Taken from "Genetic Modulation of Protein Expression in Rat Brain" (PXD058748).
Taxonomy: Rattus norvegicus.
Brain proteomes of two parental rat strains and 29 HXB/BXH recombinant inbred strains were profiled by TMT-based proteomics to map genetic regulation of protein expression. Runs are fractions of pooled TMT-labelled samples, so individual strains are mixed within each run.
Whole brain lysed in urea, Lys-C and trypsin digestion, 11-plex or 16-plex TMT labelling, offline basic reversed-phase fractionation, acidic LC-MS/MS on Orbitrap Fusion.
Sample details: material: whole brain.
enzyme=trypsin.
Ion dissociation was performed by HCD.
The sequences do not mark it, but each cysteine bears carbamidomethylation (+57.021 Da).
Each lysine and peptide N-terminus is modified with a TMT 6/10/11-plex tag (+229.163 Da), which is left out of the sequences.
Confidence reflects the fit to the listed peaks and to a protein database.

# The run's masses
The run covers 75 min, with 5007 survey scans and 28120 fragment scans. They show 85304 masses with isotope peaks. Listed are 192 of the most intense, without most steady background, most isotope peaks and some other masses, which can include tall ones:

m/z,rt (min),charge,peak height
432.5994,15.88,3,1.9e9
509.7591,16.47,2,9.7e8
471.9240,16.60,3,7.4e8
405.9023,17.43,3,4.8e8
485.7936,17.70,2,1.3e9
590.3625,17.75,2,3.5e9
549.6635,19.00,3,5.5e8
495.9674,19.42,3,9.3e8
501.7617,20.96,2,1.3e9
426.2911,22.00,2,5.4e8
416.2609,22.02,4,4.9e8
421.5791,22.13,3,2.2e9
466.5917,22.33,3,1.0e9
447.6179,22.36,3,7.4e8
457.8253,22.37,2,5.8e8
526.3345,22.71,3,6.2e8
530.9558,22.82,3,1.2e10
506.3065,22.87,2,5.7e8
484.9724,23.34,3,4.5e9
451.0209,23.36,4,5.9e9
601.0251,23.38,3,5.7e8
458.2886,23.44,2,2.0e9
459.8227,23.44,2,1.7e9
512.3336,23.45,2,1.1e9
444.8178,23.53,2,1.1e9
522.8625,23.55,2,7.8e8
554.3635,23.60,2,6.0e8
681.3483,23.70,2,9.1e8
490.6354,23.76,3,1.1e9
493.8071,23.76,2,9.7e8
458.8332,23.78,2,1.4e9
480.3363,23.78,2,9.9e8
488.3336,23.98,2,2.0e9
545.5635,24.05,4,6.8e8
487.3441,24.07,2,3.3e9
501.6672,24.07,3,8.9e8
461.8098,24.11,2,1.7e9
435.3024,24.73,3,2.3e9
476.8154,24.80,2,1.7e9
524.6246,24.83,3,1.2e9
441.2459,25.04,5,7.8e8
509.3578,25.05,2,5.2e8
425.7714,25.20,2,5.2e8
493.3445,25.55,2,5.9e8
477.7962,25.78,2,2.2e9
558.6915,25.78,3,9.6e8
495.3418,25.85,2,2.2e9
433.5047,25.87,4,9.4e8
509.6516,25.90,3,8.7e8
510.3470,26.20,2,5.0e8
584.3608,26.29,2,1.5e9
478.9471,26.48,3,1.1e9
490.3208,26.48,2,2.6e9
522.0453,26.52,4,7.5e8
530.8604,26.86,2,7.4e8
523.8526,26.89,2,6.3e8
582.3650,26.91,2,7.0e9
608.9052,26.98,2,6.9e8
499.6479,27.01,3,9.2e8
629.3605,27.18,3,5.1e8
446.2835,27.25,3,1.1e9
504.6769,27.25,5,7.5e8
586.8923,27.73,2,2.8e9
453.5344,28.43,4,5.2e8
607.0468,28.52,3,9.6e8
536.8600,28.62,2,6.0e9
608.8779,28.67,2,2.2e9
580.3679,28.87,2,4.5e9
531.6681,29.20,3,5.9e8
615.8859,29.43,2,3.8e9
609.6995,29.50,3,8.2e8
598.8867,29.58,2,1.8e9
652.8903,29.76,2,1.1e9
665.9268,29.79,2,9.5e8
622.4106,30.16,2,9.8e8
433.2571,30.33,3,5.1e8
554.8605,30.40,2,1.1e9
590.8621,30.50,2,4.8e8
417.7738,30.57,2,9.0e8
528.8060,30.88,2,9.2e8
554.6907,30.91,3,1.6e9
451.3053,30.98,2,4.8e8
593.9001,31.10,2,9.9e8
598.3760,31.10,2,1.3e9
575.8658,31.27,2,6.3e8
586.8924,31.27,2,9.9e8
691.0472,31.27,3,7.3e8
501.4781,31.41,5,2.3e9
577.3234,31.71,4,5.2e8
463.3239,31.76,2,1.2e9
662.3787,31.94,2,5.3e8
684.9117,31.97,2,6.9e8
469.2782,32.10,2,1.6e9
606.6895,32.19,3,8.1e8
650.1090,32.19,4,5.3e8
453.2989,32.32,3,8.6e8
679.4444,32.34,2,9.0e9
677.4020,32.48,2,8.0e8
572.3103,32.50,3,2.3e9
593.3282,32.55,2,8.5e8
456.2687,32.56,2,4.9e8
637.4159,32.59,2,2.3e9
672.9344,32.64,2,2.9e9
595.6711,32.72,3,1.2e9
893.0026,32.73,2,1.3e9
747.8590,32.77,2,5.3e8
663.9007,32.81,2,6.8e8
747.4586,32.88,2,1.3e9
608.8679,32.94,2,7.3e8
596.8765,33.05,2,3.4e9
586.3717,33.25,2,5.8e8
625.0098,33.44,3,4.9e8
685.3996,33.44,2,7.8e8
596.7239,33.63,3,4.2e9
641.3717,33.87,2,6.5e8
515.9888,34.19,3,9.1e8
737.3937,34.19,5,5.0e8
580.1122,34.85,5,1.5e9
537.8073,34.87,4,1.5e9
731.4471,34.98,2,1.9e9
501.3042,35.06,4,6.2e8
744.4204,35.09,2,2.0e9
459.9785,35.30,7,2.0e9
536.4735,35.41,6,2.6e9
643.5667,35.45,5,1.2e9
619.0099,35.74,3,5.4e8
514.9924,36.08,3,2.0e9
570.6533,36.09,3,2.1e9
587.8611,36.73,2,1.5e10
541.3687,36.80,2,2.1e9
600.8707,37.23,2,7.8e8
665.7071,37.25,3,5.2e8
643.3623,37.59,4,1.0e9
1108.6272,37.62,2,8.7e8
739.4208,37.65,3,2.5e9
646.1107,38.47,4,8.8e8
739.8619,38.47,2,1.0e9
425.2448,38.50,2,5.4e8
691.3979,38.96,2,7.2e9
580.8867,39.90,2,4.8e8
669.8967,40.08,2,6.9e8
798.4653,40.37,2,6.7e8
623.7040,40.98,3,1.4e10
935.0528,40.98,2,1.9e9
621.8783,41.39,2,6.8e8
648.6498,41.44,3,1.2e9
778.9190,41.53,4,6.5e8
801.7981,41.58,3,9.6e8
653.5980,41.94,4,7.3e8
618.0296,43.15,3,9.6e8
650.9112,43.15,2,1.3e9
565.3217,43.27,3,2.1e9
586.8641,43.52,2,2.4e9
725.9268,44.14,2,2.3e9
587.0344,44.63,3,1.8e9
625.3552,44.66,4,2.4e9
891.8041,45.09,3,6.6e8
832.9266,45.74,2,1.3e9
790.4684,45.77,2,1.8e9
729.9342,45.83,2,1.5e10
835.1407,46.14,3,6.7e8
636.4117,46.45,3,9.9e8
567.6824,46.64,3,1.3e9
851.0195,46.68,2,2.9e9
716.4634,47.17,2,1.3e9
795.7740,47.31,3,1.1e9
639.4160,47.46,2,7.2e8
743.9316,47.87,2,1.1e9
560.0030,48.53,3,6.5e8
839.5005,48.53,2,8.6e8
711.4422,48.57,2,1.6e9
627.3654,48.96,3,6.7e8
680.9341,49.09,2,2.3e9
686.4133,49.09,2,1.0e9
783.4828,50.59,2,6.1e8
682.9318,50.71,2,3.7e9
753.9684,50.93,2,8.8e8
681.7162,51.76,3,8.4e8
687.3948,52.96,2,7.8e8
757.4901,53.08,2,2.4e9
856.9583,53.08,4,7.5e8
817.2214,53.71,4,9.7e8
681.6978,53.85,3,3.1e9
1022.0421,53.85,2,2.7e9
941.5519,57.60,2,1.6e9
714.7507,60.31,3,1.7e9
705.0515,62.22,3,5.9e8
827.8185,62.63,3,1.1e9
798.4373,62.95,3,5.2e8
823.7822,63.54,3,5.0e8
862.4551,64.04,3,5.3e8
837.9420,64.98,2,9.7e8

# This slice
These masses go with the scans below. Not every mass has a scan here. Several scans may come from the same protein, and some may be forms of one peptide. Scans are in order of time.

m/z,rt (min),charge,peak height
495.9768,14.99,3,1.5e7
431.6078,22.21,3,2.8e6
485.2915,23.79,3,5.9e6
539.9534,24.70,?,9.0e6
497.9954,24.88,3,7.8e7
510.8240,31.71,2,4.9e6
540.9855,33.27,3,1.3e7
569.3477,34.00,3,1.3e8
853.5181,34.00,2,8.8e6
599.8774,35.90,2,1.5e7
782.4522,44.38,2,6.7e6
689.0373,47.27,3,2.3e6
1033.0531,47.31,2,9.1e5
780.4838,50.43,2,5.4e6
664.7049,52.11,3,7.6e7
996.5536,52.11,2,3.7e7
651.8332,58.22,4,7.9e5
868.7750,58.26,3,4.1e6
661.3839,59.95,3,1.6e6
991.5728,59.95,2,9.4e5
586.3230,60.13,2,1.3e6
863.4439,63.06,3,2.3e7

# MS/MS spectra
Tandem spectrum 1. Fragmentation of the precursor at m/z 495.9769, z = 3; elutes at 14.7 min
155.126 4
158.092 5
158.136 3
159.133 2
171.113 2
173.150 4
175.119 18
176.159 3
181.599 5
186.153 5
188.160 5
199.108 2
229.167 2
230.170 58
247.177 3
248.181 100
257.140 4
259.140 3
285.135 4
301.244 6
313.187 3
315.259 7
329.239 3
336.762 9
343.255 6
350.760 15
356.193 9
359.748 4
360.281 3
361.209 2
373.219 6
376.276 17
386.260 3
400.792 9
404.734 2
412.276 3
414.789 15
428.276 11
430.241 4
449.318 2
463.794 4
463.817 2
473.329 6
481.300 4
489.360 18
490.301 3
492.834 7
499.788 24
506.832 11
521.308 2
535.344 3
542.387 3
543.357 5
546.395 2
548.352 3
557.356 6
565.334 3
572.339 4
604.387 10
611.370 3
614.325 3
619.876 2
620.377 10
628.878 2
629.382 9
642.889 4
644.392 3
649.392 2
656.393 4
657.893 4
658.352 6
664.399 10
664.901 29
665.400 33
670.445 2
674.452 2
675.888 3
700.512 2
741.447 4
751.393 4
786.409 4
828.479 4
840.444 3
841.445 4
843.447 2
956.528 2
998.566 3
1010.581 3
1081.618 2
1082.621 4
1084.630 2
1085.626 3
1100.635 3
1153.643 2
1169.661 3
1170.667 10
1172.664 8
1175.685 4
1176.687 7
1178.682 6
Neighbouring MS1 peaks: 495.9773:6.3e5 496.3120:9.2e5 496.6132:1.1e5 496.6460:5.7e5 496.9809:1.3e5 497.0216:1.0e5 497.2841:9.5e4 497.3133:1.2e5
Annotation: y1-NH3 158.092 | y1 175.119 | whole tag 230.170 | y2-NH3 259.140 | a1 315.259 | b1 343.255 | b2(2+) 350.760 | y3-NH3 356.193 | y3 373.219 | b3(2+) 414.789 | p-NH3(3+) 490.301 | b5(2+) 506.832 | b6-H2O(2+) 548.352 | b6(2+) 557.356 | y8(2+) 572.339 | y6 658.352 | b2 700.512 | y7 786.409
Top hit: LKQPSTPTR
Probability correct: 99%
Protein: Dual specificity mitogen-activated protein kinase kinase 2 (Map2k2, P36506)

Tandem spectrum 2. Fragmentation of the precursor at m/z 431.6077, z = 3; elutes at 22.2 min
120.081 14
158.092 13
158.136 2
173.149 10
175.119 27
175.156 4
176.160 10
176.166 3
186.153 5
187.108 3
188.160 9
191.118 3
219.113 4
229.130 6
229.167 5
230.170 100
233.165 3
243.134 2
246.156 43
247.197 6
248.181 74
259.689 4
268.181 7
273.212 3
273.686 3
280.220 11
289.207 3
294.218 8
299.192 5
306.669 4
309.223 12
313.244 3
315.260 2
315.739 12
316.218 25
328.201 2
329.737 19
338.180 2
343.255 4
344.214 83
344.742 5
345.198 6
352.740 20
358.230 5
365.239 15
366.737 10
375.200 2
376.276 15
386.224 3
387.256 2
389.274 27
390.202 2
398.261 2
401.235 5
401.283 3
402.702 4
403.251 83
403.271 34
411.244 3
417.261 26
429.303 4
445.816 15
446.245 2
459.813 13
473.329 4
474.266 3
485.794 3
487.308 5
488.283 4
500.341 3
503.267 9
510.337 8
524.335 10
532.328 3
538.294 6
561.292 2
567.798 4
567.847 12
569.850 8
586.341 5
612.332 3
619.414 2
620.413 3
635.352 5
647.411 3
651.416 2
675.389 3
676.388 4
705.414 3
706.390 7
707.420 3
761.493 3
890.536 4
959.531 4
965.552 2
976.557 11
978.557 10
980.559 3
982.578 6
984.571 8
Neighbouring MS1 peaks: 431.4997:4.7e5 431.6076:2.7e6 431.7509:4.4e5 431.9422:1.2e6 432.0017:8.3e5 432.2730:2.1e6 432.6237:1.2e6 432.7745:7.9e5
Annotation: imm. F 120.081 | y1-NH3 158.092 | y1 175.119 | y2-NH3 229.130 | whole tag 230.170 | y2 246.156 | b1(2+) 294.218 | b2(2+) 329.737 | y3 375.200 | b3(2+) 403.271 | b4(2+) 459.813 | y4 488.283 | b5(2+) 524.335 | y5 635.352 | y6 706.390
Top hit: KAFLEAR
Probability correct: 99%
Protein: Adenylate cyclase type 3 (Adcy3, P21932)

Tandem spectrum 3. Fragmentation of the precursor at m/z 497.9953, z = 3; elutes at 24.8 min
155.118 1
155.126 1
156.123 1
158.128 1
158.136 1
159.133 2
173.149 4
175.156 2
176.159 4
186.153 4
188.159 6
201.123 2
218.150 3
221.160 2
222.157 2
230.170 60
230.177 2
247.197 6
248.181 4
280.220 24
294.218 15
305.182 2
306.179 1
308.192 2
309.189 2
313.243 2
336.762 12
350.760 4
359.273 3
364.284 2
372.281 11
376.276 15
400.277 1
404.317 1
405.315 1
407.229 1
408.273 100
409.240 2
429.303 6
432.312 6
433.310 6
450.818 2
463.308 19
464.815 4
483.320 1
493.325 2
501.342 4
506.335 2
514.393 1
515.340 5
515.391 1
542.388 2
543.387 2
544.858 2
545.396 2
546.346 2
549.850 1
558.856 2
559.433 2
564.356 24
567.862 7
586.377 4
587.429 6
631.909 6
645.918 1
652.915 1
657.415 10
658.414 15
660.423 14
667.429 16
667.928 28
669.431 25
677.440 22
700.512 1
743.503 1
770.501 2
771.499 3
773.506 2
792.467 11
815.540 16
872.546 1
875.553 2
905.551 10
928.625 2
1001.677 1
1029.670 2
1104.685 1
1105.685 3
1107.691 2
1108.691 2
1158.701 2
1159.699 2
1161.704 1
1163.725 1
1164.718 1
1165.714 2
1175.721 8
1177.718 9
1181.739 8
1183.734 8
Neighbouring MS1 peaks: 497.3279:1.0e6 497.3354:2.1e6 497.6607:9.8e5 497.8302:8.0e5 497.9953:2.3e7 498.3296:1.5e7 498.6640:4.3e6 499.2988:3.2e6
Annotation: whole tag 230.170 | b1(2+) 294.218 | b2(2+) 350.760 | y1 376.276 | b3(2+) 408.273 | y2 463.308 | b4(2+) 464.815 | b5-H2O(2+) 506.335 | b5(2+) 515.340 | y3-H2O 546.346 | b6-H2O(2+) 549.850 | b6(2+) 558.856 | a1 559.433 | y3 564.356 | b1 587.429 | y4 677.440 | b2 700.512 | y5 792.467 | b3 815.540 | y6 905.551 | b4 928.625 | a5 1001.677 | b5 1029.670
Top hit: KIDITSK
Probability correct: 99%
Protein: Endophilin-A3 (Sh3gl3, O35180)

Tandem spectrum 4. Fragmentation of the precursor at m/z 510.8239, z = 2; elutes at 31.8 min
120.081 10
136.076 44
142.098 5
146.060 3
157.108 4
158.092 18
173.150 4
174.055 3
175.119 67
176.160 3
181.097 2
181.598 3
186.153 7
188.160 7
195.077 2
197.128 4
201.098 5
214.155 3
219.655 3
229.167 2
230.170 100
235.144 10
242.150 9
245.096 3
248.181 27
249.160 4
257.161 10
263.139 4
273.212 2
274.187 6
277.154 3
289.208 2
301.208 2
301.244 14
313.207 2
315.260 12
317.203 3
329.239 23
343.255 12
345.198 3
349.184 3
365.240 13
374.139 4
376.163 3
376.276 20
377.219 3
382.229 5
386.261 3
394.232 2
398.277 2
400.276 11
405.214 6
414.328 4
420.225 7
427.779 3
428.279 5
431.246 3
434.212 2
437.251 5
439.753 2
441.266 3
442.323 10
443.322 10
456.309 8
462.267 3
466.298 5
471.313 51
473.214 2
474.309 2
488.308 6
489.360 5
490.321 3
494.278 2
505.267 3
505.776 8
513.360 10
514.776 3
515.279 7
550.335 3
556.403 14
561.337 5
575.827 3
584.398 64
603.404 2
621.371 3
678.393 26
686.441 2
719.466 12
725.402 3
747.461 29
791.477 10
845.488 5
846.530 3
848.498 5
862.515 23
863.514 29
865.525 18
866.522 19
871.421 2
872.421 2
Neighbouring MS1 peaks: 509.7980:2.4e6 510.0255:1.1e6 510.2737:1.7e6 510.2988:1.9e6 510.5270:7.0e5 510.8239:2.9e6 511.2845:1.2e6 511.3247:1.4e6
Annotation: imm. Y 136.076 | y1-H2O 157.108 | y1-NH3 158.092 | y1 175.119 | whole tag 230.170 | int. GAL 242.150 | y2-NH3 257.161 | y2 274.187 | a1 315.260 | b1 343.255 | b2 400.276 | int. GALY 405.214 | y3-NH3 420.225 | y3 437.251 | a3 443.322 | b3 471.313 | y4 550.335 | a4 556.403 | b4 584.398 | y5 621.371 | y6 678.393 | a5 719.466 | b5 747.461 | b6 846.530
Top hit: IGALYVR
Probability correct: 99%
Protein: Selenocysteine lyase (Scly, Q68FT9)

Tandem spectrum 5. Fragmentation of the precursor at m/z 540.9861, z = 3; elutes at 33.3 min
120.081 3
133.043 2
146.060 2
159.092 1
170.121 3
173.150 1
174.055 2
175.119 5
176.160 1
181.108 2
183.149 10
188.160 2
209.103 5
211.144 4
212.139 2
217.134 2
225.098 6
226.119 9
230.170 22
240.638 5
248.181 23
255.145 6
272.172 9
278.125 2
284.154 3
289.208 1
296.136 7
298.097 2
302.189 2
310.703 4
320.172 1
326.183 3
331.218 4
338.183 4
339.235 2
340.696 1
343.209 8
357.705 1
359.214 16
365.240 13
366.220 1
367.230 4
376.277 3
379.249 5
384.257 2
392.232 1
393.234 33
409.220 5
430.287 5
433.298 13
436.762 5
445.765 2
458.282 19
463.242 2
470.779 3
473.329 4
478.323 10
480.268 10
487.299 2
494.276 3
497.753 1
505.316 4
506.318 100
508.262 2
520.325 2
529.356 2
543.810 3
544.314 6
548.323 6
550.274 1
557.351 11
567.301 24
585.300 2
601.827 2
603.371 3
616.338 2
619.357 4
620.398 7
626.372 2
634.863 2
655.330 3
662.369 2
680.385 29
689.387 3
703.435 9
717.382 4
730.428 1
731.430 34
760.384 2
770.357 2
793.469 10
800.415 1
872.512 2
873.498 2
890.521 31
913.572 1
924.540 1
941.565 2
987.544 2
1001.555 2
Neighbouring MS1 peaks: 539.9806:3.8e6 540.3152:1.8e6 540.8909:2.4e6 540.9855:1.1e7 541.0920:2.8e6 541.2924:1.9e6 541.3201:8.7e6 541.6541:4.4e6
Annotation: y1 175.119 | int. HA-CO 181.108 | int. LP-CO 183.149 | int. HA 209.103 | int. LP 211.144 | int. SH 225.098 | int. PQ 226.119 | whole tag 230.170 | y4(2+) 240.638 | y2-NH3 255.145 | y2 272.172 | int. SHA-H2O 278.125 | y5(2+) 284.154 | int. SHA 296.136 | int. LSH-H2O 320.172 | y3-NH3 326.183 | int. LSH 338.183 | y6(2+) 340.696 | y3 343.209 | a1 365.240 | b1 393.234 | int. LSHA 409.220 | y8-H2O(2+) 436.762 | y8(2+) 445.765 | y4-NH3 463.242 | a2 478.323 | y4 480.268 | b2 506.318 | int. PLLSH 548.323 | y5-NH3 550.274 | y5 567.301 | b3 603.371 | int. PLLSHA 619.357 | y6-H2O 662.369 | y6 680.385 | a4 703.435 | b4 731.430 | y7 793.469 | y8-H2O 872.512 | y8-NH3 873.498 | y8 890.521 | a6 913.572 | b6-NH3 924.540 | b6 941.565 | y9-NH3 1001.555
Top hit: YLPQPLLSHAPR
Probability correct: 99%
Protein: Cyclin-dependent kinase 18 (Cdk18, O35832)

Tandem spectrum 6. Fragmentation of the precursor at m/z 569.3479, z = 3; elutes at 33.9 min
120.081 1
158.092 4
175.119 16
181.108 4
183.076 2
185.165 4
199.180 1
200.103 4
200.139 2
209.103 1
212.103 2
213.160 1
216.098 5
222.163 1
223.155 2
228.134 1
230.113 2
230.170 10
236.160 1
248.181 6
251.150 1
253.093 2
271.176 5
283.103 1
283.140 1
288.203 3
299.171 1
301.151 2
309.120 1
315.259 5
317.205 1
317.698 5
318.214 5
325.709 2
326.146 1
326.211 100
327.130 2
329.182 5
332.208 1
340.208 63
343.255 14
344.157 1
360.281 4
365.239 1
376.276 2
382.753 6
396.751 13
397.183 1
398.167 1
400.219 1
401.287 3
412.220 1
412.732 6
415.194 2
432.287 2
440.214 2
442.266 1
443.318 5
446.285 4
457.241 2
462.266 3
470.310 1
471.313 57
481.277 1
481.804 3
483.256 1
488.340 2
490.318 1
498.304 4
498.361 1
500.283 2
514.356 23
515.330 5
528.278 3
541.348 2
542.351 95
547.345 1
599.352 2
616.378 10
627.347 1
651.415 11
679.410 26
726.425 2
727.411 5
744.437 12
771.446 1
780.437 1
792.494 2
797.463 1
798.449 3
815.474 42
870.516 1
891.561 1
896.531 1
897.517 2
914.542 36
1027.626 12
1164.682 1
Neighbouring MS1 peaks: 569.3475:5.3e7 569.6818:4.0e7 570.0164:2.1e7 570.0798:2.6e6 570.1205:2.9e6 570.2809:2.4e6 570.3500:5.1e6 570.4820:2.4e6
Annotation: y1-NH3 158.092 | y1 175.119 | int. AH-CO 181.108 | int. LV-CO 185.165 | int. QA 200.103 | int. NL-CO 200.139 | int. AH 209.103 | int. QT-H2O 212.103 | int. LV 213.160 | int. TN 216.098 | int. HL-CO 223.155 | int. NL 228.134 | int. QT 230.113 | whole tag 230.170 | int. HL 251.150 | y2-NH3 271.176 | int. AQT-H2O 283.140 | y2 288.203 | int. VAQ 299.171 | int. AQT 301.151 | a1 315.259 | int. QTN-H2O 326.146 | int. TNL 329.182 | b4(2+) 340.208 | b1 343.255 | int. QTN 344.157 | b5(2+) 396.751 | int. VAQT 400.219 | y3 401.287 | int. AQTN 415.194 | int. TNLL 442.266 | a2 443.318 | b6(2+) 446.285 | int. QTNL 457.241 | b2 471.313 | b7(2+) 481.804 | y4-NH3 498.304 | a3 514.356 | y4 515.330 | b3 542.351 | y5-NH3 599.352 | y5 616.378 | a4 651.415 | b4 679.410 | y6-H2O 726.425 | y6-NH3 727.411 | y6 744.437 | b5 792.494 | y7-H2O 797.463 | y7-NH3 798.449 | y7 815.474 | b6 891.561 | y8-H2O 896.531 | y8-NH3 897.517 | y8 914.542 | y9 1027.626 | y10 1164.682
Top hit: LQAHLVAQTNLLR
Probability correct: 99%
Protein: Myc box-dependent-interacting protein 1 (Bin1, O08839)

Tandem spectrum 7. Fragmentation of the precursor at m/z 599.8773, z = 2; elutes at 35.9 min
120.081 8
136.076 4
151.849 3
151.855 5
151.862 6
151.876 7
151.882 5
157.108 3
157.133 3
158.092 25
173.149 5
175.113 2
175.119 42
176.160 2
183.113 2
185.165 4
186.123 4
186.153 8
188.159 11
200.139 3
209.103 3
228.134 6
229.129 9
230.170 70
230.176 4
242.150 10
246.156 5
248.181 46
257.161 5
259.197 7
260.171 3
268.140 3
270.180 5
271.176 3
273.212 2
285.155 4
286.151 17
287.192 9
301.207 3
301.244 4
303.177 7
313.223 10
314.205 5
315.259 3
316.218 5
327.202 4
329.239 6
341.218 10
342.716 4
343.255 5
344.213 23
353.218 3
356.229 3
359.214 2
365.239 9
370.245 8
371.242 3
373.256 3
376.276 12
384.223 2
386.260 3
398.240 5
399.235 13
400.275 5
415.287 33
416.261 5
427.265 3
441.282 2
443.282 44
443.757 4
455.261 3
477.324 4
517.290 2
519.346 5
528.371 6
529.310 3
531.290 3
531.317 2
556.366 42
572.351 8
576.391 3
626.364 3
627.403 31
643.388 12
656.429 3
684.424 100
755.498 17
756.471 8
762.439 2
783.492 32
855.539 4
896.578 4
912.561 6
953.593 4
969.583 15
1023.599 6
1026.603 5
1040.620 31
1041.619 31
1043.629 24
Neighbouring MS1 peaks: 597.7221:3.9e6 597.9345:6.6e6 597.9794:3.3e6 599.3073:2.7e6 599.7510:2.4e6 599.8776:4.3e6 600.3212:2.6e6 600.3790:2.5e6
Annotation: y1-H2O 157.108 | y1-NH3 158.092 | y1 175.119 | int. AGV 228.134 | y2-NH3 229.129 | whole tag 230.170 | int. LAG 242.150 | y2 246.156 | a1 259.197 | int. GVL 270.180 | y3-NH3 286.151 | b1 287.192 | y3 303.177 | a2 316.218 | int. GVIG 327.202 | int. GVLA 341.218 | b2 344.213 | y4-NH3 399.235 | a3 415.287 | y4 416.261 | b3 443.282 | a4 528.371 | b4 556.366 | y6 572.351 | y7-NH3 626.364 | b5 627.403 | y7 643.388 | a6 656.429 | b6 684.424 | a7 755.498 | y8 756.471 | b7 783.492 | y9 855.539 | b8 896.578 | y10 912.561 | b9 953.593
Top hit: GGVLAGVIGAR
Probability correct: 99%
Protein: Adenylate cyclase type 3 (Adcy3, P21932)

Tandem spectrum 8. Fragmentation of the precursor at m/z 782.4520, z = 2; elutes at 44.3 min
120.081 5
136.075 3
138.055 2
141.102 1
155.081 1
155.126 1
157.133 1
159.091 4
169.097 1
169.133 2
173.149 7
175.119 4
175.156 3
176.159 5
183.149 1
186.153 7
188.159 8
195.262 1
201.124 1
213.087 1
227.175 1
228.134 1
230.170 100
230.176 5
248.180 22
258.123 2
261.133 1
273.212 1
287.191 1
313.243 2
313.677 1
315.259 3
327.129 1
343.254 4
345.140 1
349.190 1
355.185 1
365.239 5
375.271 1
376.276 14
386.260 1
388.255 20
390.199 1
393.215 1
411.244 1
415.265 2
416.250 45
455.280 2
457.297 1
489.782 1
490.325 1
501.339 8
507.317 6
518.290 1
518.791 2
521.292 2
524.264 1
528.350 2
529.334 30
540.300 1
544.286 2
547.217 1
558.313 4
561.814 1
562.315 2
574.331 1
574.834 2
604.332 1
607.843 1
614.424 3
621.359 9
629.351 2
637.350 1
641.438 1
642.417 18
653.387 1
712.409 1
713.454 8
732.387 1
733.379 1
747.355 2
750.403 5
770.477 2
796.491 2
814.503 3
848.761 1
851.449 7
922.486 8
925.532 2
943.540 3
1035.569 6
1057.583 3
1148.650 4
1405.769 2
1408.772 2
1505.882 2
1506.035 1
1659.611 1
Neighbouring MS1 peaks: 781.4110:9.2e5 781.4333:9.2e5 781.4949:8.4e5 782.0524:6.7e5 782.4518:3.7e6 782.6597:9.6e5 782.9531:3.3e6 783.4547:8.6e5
Annotation: imm. W 159.091 | int. II 227.175 | whole tag 230.170 | int. TEN-H2O 327.129 | int. TEN 345.140 | y1 376.276 | a1 388.255 | b1 416.250 | a2 501.339 | y2 507.317 | y7(2+) 518.290 | y7(2+) iso1 518.791 | b2 529.334 | y8(2+) 574.834 | y3-NH3 604.332 | a3 614.424 | y3 621.359 | b3 642.417 | b4 713.454 | y4-H2O 732.387 | y4-NH3 733.379 | y4 750.403 | b5-H2O 796.491 | b5 814.503 | y5 851.449 | y6 922.486 | b6-H2O 925.532 | b6 943.540 | y7 1035.569 | b7 1057.583 | y8 1148.650
Top hit: WIIATENMK
Probability correct: 99%
Protein: Large ribosomal subunit protein uL2m (Mrpl2, Q498T4)

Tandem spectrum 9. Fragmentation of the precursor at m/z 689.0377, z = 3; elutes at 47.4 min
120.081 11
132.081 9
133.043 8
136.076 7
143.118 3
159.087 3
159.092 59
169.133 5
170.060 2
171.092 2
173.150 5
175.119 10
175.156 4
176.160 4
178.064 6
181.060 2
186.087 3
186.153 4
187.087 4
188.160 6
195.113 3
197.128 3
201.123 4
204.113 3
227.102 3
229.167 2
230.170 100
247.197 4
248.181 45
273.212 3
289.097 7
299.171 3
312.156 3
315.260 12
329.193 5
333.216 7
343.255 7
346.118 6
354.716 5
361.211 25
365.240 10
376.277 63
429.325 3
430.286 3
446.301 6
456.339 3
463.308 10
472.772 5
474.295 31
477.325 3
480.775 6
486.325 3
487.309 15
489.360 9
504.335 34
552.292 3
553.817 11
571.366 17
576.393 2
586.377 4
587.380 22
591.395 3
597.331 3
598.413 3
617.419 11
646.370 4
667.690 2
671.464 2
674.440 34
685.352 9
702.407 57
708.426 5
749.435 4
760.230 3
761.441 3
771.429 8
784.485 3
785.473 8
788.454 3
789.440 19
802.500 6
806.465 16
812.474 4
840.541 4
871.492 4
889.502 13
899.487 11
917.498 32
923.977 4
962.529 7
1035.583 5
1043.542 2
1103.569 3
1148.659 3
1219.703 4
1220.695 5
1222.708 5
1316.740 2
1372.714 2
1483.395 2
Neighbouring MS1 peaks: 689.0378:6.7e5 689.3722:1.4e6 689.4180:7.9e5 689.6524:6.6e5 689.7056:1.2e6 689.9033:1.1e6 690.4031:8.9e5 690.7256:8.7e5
Annotation: imm. C(cam) 133.043 | imm. W 159.092 | int. QG 186.087 | whole tag 230.170 | int. CQ 289.097 | int. QGL 299.171 | a1 333.216 | int. CQG 346.118 | b1 361.211 | y1 376.277 | a2 446.301 | b2 474.295 | y2-H2O 486.325 | y2-NH3 487.309 | y2 504.335 | b3 587.380 | y3 617.419 | y4 674.440 | b4 702.407 | a5 761.441 | b5-H2O 771.429 | y5-NH3 785.473 | b5 789.440 | y5 802.500 | a6 889.502 | b6-H2O 899.487 | b6 917.498 | y6 962.529 | b7 1103.569
Top hit: MILDSQWCQGLQK
Probability correct: 99%
Protein: Membrane-associated guanylate kinase, WW and PDZ domain-containing protein 3 (Magi3, Q9JK71)

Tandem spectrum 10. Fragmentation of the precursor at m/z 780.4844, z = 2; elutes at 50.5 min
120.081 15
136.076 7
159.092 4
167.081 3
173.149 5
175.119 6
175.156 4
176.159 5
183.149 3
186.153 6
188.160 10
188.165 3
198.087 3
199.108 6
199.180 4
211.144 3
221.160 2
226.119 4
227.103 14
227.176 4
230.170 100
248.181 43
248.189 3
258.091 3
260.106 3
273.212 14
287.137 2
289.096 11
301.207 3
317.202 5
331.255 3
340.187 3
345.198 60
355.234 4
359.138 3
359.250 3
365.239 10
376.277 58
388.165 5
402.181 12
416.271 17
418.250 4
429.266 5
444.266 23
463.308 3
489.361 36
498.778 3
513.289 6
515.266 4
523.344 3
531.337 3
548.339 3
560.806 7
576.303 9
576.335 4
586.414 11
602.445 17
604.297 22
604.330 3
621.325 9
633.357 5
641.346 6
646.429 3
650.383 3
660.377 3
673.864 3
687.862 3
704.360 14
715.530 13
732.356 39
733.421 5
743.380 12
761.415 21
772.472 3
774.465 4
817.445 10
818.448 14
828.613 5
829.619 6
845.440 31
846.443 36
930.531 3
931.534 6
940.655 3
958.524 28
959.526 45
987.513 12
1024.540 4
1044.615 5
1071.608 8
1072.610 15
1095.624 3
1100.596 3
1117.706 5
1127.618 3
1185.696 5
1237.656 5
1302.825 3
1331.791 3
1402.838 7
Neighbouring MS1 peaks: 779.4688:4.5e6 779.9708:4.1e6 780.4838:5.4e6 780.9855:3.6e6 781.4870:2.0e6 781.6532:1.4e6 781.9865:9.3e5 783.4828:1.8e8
Annotation: whole tag 230.170 | a1 317.202 | b1 345.198 | int. QLL 355.234 | y1-NH3 359.250 | y1 376.277 | int. VCQ 388.165 | int. CQL 402.181 | a2 416.271 | b2 444.266 | y2 489.361 | int. CQLL 515.266 | a3 576.303 | y3 602.445 | b3 604.297 | a4 704.360 | y4 715.530 | b4 732.356 | a5 817.445 | y5 828.613 | b5 845.440 | a6 930.531 | b6 958.524 | b7 1071.608
Top hit: DVCQLLILK
Probability correct: 99%
Protein: Growth factor receptor-bound protein 14 (Grb14, O88900)

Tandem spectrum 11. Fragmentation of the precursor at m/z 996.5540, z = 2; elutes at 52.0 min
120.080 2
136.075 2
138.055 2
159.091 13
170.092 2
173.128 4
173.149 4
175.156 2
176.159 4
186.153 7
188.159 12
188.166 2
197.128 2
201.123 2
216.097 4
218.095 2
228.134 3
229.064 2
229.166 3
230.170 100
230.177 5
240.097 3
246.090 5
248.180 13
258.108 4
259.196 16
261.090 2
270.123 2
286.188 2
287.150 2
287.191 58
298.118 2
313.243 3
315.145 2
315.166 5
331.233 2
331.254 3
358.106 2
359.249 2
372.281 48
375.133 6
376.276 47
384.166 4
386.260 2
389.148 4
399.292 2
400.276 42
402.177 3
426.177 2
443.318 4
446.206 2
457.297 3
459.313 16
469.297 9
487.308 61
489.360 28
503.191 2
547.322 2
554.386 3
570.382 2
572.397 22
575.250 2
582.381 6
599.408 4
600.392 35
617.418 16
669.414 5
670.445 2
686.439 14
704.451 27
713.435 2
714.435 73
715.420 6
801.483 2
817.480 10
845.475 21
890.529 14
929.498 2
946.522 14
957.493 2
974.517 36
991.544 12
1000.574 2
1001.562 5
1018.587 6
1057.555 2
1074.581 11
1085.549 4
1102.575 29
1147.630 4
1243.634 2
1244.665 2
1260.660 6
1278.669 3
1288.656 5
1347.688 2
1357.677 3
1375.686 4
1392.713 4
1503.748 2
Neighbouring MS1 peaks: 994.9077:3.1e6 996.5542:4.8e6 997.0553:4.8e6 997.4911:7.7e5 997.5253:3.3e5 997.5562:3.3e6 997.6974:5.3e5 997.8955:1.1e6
Annotation: imm. W 159.091 | int. IS-CO 173.128 | int. IS 201.123 | int. SQ 216.097 | int. NM-CO 218.095 | int. LN 228.134 | whole tag 230.170 | int. EQ-H2O 240.097 | int. NM 246.090 | int. EQ 258.108 | a1 259.196 | int. ME 261.090 | int. QW-CO 287.150 | b1 287.191 | int. QW 315.145 | int. SLN 315.166 | y1-NH3 359.249 | a2 372.281 | int. NME 375.133 | y1 376.276 | int. QWS-H2O 384.166 | int. MEQ 389.148 | b2 400.276 | int. QWS 402.177 | int. SLNM 446.206 | a3 459.313 | b3-H2O 469.297 | b3 487.308 | y2 489.360 | int. NMEQ 503.191 | a4 572.397 | b4-H2O 582.381 | y3-H2O 599.408 | b4 600.392 | y3 617.418 | y4-H2O 686.439 | y4 704.451 | b5 714.435 | a6 817.480 | b6 845.475 | y5 890.529 | a7 946.522 | b7-NH3 957.493 | b7 974.517 | y6-H2O 1000.574 | y6-NH3 1001.562 | y6 1018.587 | a8 1074.581 | b8-NH3 1085.549 | b8 1102.575 | y7 1147.630 | y8-H2O 1260.660 | y8 1278.669 | b9 1288.656 | a10 1347.688 | b10-H2O 1357.677 | b10 1375.686 | y9 1392.713 | b11 1503.748
Top hit: GISLNMEQWSQLK
Probability correct: 99%
Protein: Activated RNA polymerase II transcriptional coactivator p15 (Sub1, Q63396)

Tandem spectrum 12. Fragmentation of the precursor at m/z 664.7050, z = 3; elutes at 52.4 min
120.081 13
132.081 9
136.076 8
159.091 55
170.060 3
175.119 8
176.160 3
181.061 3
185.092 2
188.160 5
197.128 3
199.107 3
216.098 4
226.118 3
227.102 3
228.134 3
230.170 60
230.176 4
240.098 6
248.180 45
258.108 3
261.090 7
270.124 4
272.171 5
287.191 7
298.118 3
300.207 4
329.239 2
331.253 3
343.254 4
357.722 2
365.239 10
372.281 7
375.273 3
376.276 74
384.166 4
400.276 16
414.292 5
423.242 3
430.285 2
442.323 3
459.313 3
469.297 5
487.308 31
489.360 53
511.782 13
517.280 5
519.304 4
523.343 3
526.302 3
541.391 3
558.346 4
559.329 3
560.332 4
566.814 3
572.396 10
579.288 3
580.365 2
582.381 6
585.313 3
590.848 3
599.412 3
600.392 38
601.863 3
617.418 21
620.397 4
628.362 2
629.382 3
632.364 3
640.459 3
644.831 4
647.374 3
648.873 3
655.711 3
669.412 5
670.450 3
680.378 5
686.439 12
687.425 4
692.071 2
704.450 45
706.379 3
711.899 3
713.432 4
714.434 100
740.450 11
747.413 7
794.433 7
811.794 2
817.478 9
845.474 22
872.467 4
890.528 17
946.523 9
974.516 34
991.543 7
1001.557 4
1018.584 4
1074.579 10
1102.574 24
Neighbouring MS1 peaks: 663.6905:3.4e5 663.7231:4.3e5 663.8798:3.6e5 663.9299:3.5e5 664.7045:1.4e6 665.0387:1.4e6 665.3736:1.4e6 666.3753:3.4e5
The same neutral mass as scan 11, in a different charge state and at about the same time. Recurring here: that scan's b7, b8, y1, y2, y3, y4, y5 and y6.
Annotation: imm. W 159.091 | int. SQ 216.098 | int. LN 228.134 | whole tag 230.170 | int. EQ-H2O 240.098 | int. EQ 258.108 | int. ME 261.090 | b1 287.191 | a2 372.281 | y1 376.276 | b2 400.276 | a3 459.313 | b3-H2O 469.297 | b3 487.308 | y2 489.360 | a4 572.396 | b4-H2O 582.381 | y3-H2O 599.412 | b4 600.392 | y3 617.418 | y4-H2O 686.439 | y4-NH3 687.425 | y4 704.450 | b5 714.434 | a6 817.478 | b6 845.474 | y5 890.528 | a7 946.523 | b7 974.516 | y6-NH3 1001.557 | y6 1018.584 | a8 1074.579 | b8 1102.574
Top hit: GISLNMEQWSQLK
Probability correct: 99%
Protein: Activated RNA polymerase II transcriptional coactivator p15 (Sub1, Q63396)

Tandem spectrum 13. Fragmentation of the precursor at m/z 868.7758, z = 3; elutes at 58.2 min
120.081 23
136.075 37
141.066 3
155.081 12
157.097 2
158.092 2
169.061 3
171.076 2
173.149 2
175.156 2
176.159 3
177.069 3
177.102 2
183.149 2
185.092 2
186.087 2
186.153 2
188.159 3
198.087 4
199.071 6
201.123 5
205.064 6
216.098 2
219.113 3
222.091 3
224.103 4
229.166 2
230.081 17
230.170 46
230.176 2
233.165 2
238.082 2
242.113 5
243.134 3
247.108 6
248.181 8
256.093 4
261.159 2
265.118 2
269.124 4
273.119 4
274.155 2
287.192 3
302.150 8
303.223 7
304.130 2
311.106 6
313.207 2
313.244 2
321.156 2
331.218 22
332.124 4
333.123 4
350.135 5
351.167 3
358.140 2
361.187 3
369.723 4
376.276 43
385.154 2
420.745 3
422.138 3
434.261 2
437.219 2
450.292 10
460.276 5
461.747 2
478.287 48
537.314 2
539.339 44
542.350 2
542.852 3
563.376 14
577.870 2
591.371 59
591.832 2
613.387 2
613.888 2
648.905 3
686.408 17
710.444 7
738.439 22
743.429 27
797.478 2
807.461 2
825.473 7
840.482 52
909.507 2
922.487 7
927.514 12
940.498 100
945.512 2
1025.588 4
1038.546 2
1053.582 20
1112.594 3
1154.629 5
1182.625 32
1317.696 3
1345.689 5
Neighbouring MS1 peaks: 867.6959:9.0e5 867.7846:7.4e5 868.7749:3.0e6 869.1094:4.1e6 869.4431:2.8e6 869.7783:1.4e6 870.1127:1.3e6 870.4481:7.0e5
Annotation: imm. F 120.081 | imm. Y 136.075 | int. PG 155.081 | int. SP-CO 157.097 | int. GQ-CO 158.092 | int. M[+15.9949]G-CO 177.069 | int. SP 185.092 | int. GQ 186.087 | int. QS-H2O 198.087 | int. M[+15.9949]G 205.064 | int. QS 216.098 | int. SPG-H2O 224.103 | whole tag 230.170 | int. FI-CO 233.165 | int. SPG 242.113 | int. LE 243.134 | int. FI 261.159 | int. GQS 273.119 | int. PGF 302.150 | a1 303.223 | int. YM[+15.9949] 311.106 | b1 331.218 | int. FSD-H2O 332.124 | int. M[+15.9949]GQ 333.123 | int. FSD 350.135 | y1 376.276 | y5(2+) 420.745 | a2 450.292 | b2-H2O 460.276 | b2 478.287 | y2 539.339 | a3 563.376 | b3 591.371 | y3 686.408 | a4 710.444 | b4 738.439 | y4 743.429 | a5 797.478 | b5-H2O 807.461 | b5 825.473 | y5 840.482 | y6-H2O 909.507 | b6-H2O 922.487 | y6 927.514 | b6 940.498 | a7 1025.588 | y7-NH3 1038.546 | b7 1053.582 | y8 1112.594 | a8 1154.629 | b8 1182.625 | a9 1317.696 | b9 1345.689
Top hit: TFIFSDLEYM[+15.9949]GQSPGFYK
Probability correct: 99%
Protein: Tryptophan--tRNA ligase, cytoplasmic (Wars1, Q6P7B0)

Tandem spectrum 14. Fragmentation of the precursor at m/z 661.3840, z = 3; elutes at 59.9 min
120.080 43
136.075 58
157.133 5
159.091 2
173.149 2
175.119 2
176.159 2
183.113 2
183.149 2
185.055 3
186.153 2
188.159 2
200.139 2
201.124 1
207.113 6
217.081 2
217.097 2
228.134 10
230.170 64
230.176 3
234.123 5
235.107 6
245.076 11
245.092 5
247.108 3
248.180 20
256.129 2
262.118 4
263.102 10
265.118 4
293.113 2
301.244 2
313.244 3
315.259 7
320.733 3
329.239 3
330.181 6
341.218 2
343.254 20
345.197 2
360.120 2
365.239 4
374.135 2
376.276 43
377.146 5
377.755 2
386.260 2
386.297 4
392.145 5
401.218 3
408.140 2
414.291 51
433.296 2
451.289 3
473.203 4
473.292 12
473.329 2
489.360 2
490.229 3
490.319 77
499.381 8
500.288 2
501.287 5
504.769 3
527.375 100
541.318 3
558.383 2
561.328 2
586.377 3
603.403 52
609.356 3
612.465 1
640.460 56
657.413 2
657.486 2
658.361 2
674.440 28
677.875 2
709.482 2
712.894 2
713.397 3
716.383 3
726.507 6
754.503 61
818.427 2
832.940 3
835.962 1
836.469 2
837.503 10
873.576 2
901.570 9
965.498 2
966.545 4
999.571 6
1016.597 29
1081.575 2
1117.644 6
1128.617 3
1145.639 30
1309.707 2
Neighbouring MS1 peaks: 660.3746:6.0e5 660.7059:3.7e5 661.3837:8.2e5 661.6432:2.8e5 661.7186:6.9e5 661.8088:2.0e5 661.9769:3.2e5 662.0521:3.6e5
Annotation: imm. F 120.080 | imm. Y 136.075 | int. LN-CO 200.139 | int. YA-CO 207.113 | int. DE-CO 217.081 | int. LN 228.134 | whole tag 230.170 | int. NF-CO 234.123 | int. YA 235.107 | int. DE 245.076 | int. NF 262.118 | int. FD 263.102 | int. EY-CO 265.118 | int. EY 293.113 | a1 315.259 | int. ILN 341.218 | b1 343.254 | int. FDE-H2O 374.135 | y1 376.276 | int. NFD 377.146 | a2 386.297 | int. FDE 392.145 | int. DEY 408.140 | b2 414.291 | y2-NH3 473.292 | int. LNFD 490.229 | y2 490.319 | a3 499.381 | b3 527.375 | y3-NH3 586.377 | y3 603.403 | a4 612.465 | b4 640.460 | y4-NH3 657.413 | y4 674.440 | a5 726.507 | b5 754.503 | y5 837.503 | a6 873.576 | b6 901.570 | y6 966.545 | b7-NH3 999.571 | b7 1016.597 | y7 1081.575 | a8 1117.644 | b8-NH3 1128.617 | b8 1145.639
Top hit: IAILNFDEYALNK
Probability correct: 99%
Protein: Formin homology 2 domain containing 3 (Fhod3, F1LRX2)

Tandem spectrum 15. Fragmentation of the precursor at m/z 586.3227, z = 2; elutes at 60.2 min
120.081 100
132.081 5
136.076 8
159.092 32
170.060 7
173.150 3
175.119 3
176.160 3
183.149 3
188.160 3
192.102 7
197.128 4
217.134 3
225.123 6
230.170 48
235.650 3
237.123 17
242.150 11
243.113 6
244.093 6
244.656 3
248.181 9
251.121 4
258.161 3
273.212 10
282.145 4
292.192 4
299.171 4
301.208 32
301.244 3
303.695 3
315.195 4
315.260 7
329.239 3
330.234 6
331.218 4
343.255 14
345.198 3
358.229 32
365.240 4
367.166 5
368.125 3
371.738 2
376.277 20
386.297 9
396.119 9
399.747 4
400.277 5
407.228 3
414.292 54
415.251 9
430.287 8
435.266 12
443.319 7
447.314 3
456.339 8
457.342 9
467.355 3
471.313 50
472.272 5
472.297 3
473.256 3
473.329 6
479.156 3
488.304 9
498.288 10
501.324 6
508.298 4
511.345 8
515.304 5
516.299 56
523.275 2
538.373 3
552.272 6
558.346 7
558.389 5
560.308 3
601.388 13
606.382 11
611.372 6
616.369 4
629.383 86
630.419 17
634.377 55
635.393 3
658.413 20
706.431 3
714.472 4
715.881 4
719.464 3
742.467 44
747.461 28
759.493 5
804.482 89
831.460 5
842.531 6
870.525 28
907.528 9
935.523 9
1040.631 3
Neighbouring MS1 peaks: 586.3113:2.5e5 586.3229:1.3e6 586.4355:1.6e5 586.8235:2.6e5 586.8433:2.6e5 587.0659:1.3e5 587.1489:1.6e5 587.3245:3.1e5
Annotation: imm. F 120.081 | imm. Y 136.076 | whole tag 230.170 | y2 237.123 | a1 330.234 | b1 358.229 | a2 443.319 | b2 471.313 | a3 606.382 | b3-H2O 616.369 | b3 634.377 | a4 719.464 | b4 747.461 | b5 804.482 | a6 907.528 | b6 935.523
Top hit: QLYLGMFA
Probability correct: 90%
Protein: Tetratricopeptide repeat protein 9C (Ttc9c, Q6P5P3)

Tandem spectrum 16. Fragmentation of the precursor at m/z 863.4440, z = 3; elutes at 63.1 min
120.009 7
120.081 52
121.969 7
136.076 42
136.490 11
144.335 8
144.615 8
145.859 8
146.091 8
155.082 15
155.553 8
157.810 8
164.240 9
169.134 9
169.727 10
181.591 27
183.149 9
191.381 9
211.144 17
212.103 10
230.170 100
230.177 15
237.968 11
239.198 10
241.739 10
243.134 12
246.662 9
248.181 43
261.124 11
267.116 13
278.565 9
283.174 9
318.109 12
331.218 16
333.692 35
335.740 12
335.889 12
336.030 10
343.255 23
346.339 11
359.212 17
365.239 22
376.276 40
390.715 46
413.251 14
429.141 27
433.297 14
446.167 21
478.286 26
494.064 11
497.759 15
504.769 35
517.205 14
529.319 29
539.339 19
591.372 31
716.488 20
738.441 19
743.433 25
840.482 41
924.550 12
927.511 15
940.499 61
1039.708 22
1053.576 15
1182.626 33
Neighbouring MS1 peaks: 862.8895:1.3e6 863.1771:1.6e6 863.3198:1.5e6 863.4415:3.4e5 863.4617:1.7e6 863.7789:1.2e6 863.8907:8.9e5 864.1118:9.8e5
Relative to scan 13, the neutral mass is about 16.00 Da lighter. Recurring here: that scan's b6, b7, b8, y1, y2, y4, y5 and y6.
Annotation: imm. F 120.081 | imm. Y 136.076 | whole tag 230.170 | b1 331.218 | y1 376.276 | b2 478.286 | y2 539.339 | b3 591.372 | b4 738.441 | y4 743.433 | y5 840.482 | y6 927.511 | b6 940.499 | b7 1053.576 | b8 1182.626
Top hit: TFIFSDLEYMGQSPGFYK
Probability correct: 99%
Protein: Tryptophan--tRNA ligase, cytoplasmic (Wars1, Q6P7B0)

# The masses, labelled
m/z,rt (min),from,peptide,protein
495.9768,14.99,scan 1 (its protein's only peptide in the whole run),LKQPSTPTR,Map2k2 (rests on one peptide)
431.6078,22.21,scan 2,KAFLEAR,Adcy3
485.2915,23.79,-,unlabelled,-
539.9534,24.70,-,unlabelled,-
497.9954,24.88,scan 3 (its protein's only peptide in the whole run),KIDITSK,Sh3gl3 (rests on one peptide)
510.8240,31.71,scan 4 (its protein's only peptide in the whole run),IGALYVR,Scly (rests on one peptide)
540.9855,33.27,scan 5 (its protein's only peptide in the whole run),YLPQPLLSHAPR,Cdk18 (rests on one peptide)
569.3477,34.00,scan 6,LQAHLVAQTNLLR,Bin1
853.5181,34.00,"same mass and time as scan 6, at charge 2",LQAHLVAQTNLLR,Bin1
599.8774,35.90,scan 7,GGVLAGVIGAR,Adcy3
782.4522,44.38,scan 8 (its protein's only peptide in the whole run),WIIATENMK,Mrpl2 (rests on one peptide)
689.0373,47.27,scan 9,MILDSQWCQGLQK,Magi3
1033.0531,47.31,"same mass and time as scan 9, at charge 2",MILDSQWCQGLQK,Magi3
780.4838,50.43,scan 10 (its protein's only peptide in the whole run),DVCQLLILK,Grb14 (rests on one peptide)
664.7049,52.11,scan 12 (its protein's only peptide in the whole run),GISLNMEQWSQLK,Sub1 (rests on one peptide)
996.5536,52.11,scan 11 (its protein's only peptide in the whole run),GISLNMEQWSQLK,Sub1 (rests on one peptide)
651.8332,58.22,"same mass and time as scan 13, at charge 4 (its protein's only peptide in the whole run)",TFIFSDLEYM[+15.9949]GQSPGFYK,Wars1 (rests on one peptide)
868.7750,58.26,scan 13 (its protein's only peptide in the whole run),TFIFSDLEYM[+15.9949]GQSPGFYK,Wars1 (rests on one peptide)
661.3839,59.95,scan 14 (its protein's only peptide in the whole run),IAILNFDEYALNK,Fhod3 (rests on one peptide)
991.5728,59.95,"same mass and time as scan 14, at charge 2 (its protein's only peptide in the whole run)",IAILNFDEYALNK,Fhod3 (rests on one peptide)
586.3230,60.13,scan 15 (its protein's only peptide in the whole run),QLYLGMFA,Ttc9c (rests on one peptide)
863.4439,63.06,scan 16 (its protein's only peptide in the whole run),TFIFSDLEYMGQSPGFYK,Wars1 (rests on one peptide)

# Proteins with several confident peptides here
- Scans 2 and 7: 2 peptides of Adenylate cyclase type 3 (Adcy3, P21932). These scans cover residues 253-259 and 1047-1057 of its 1144 residues.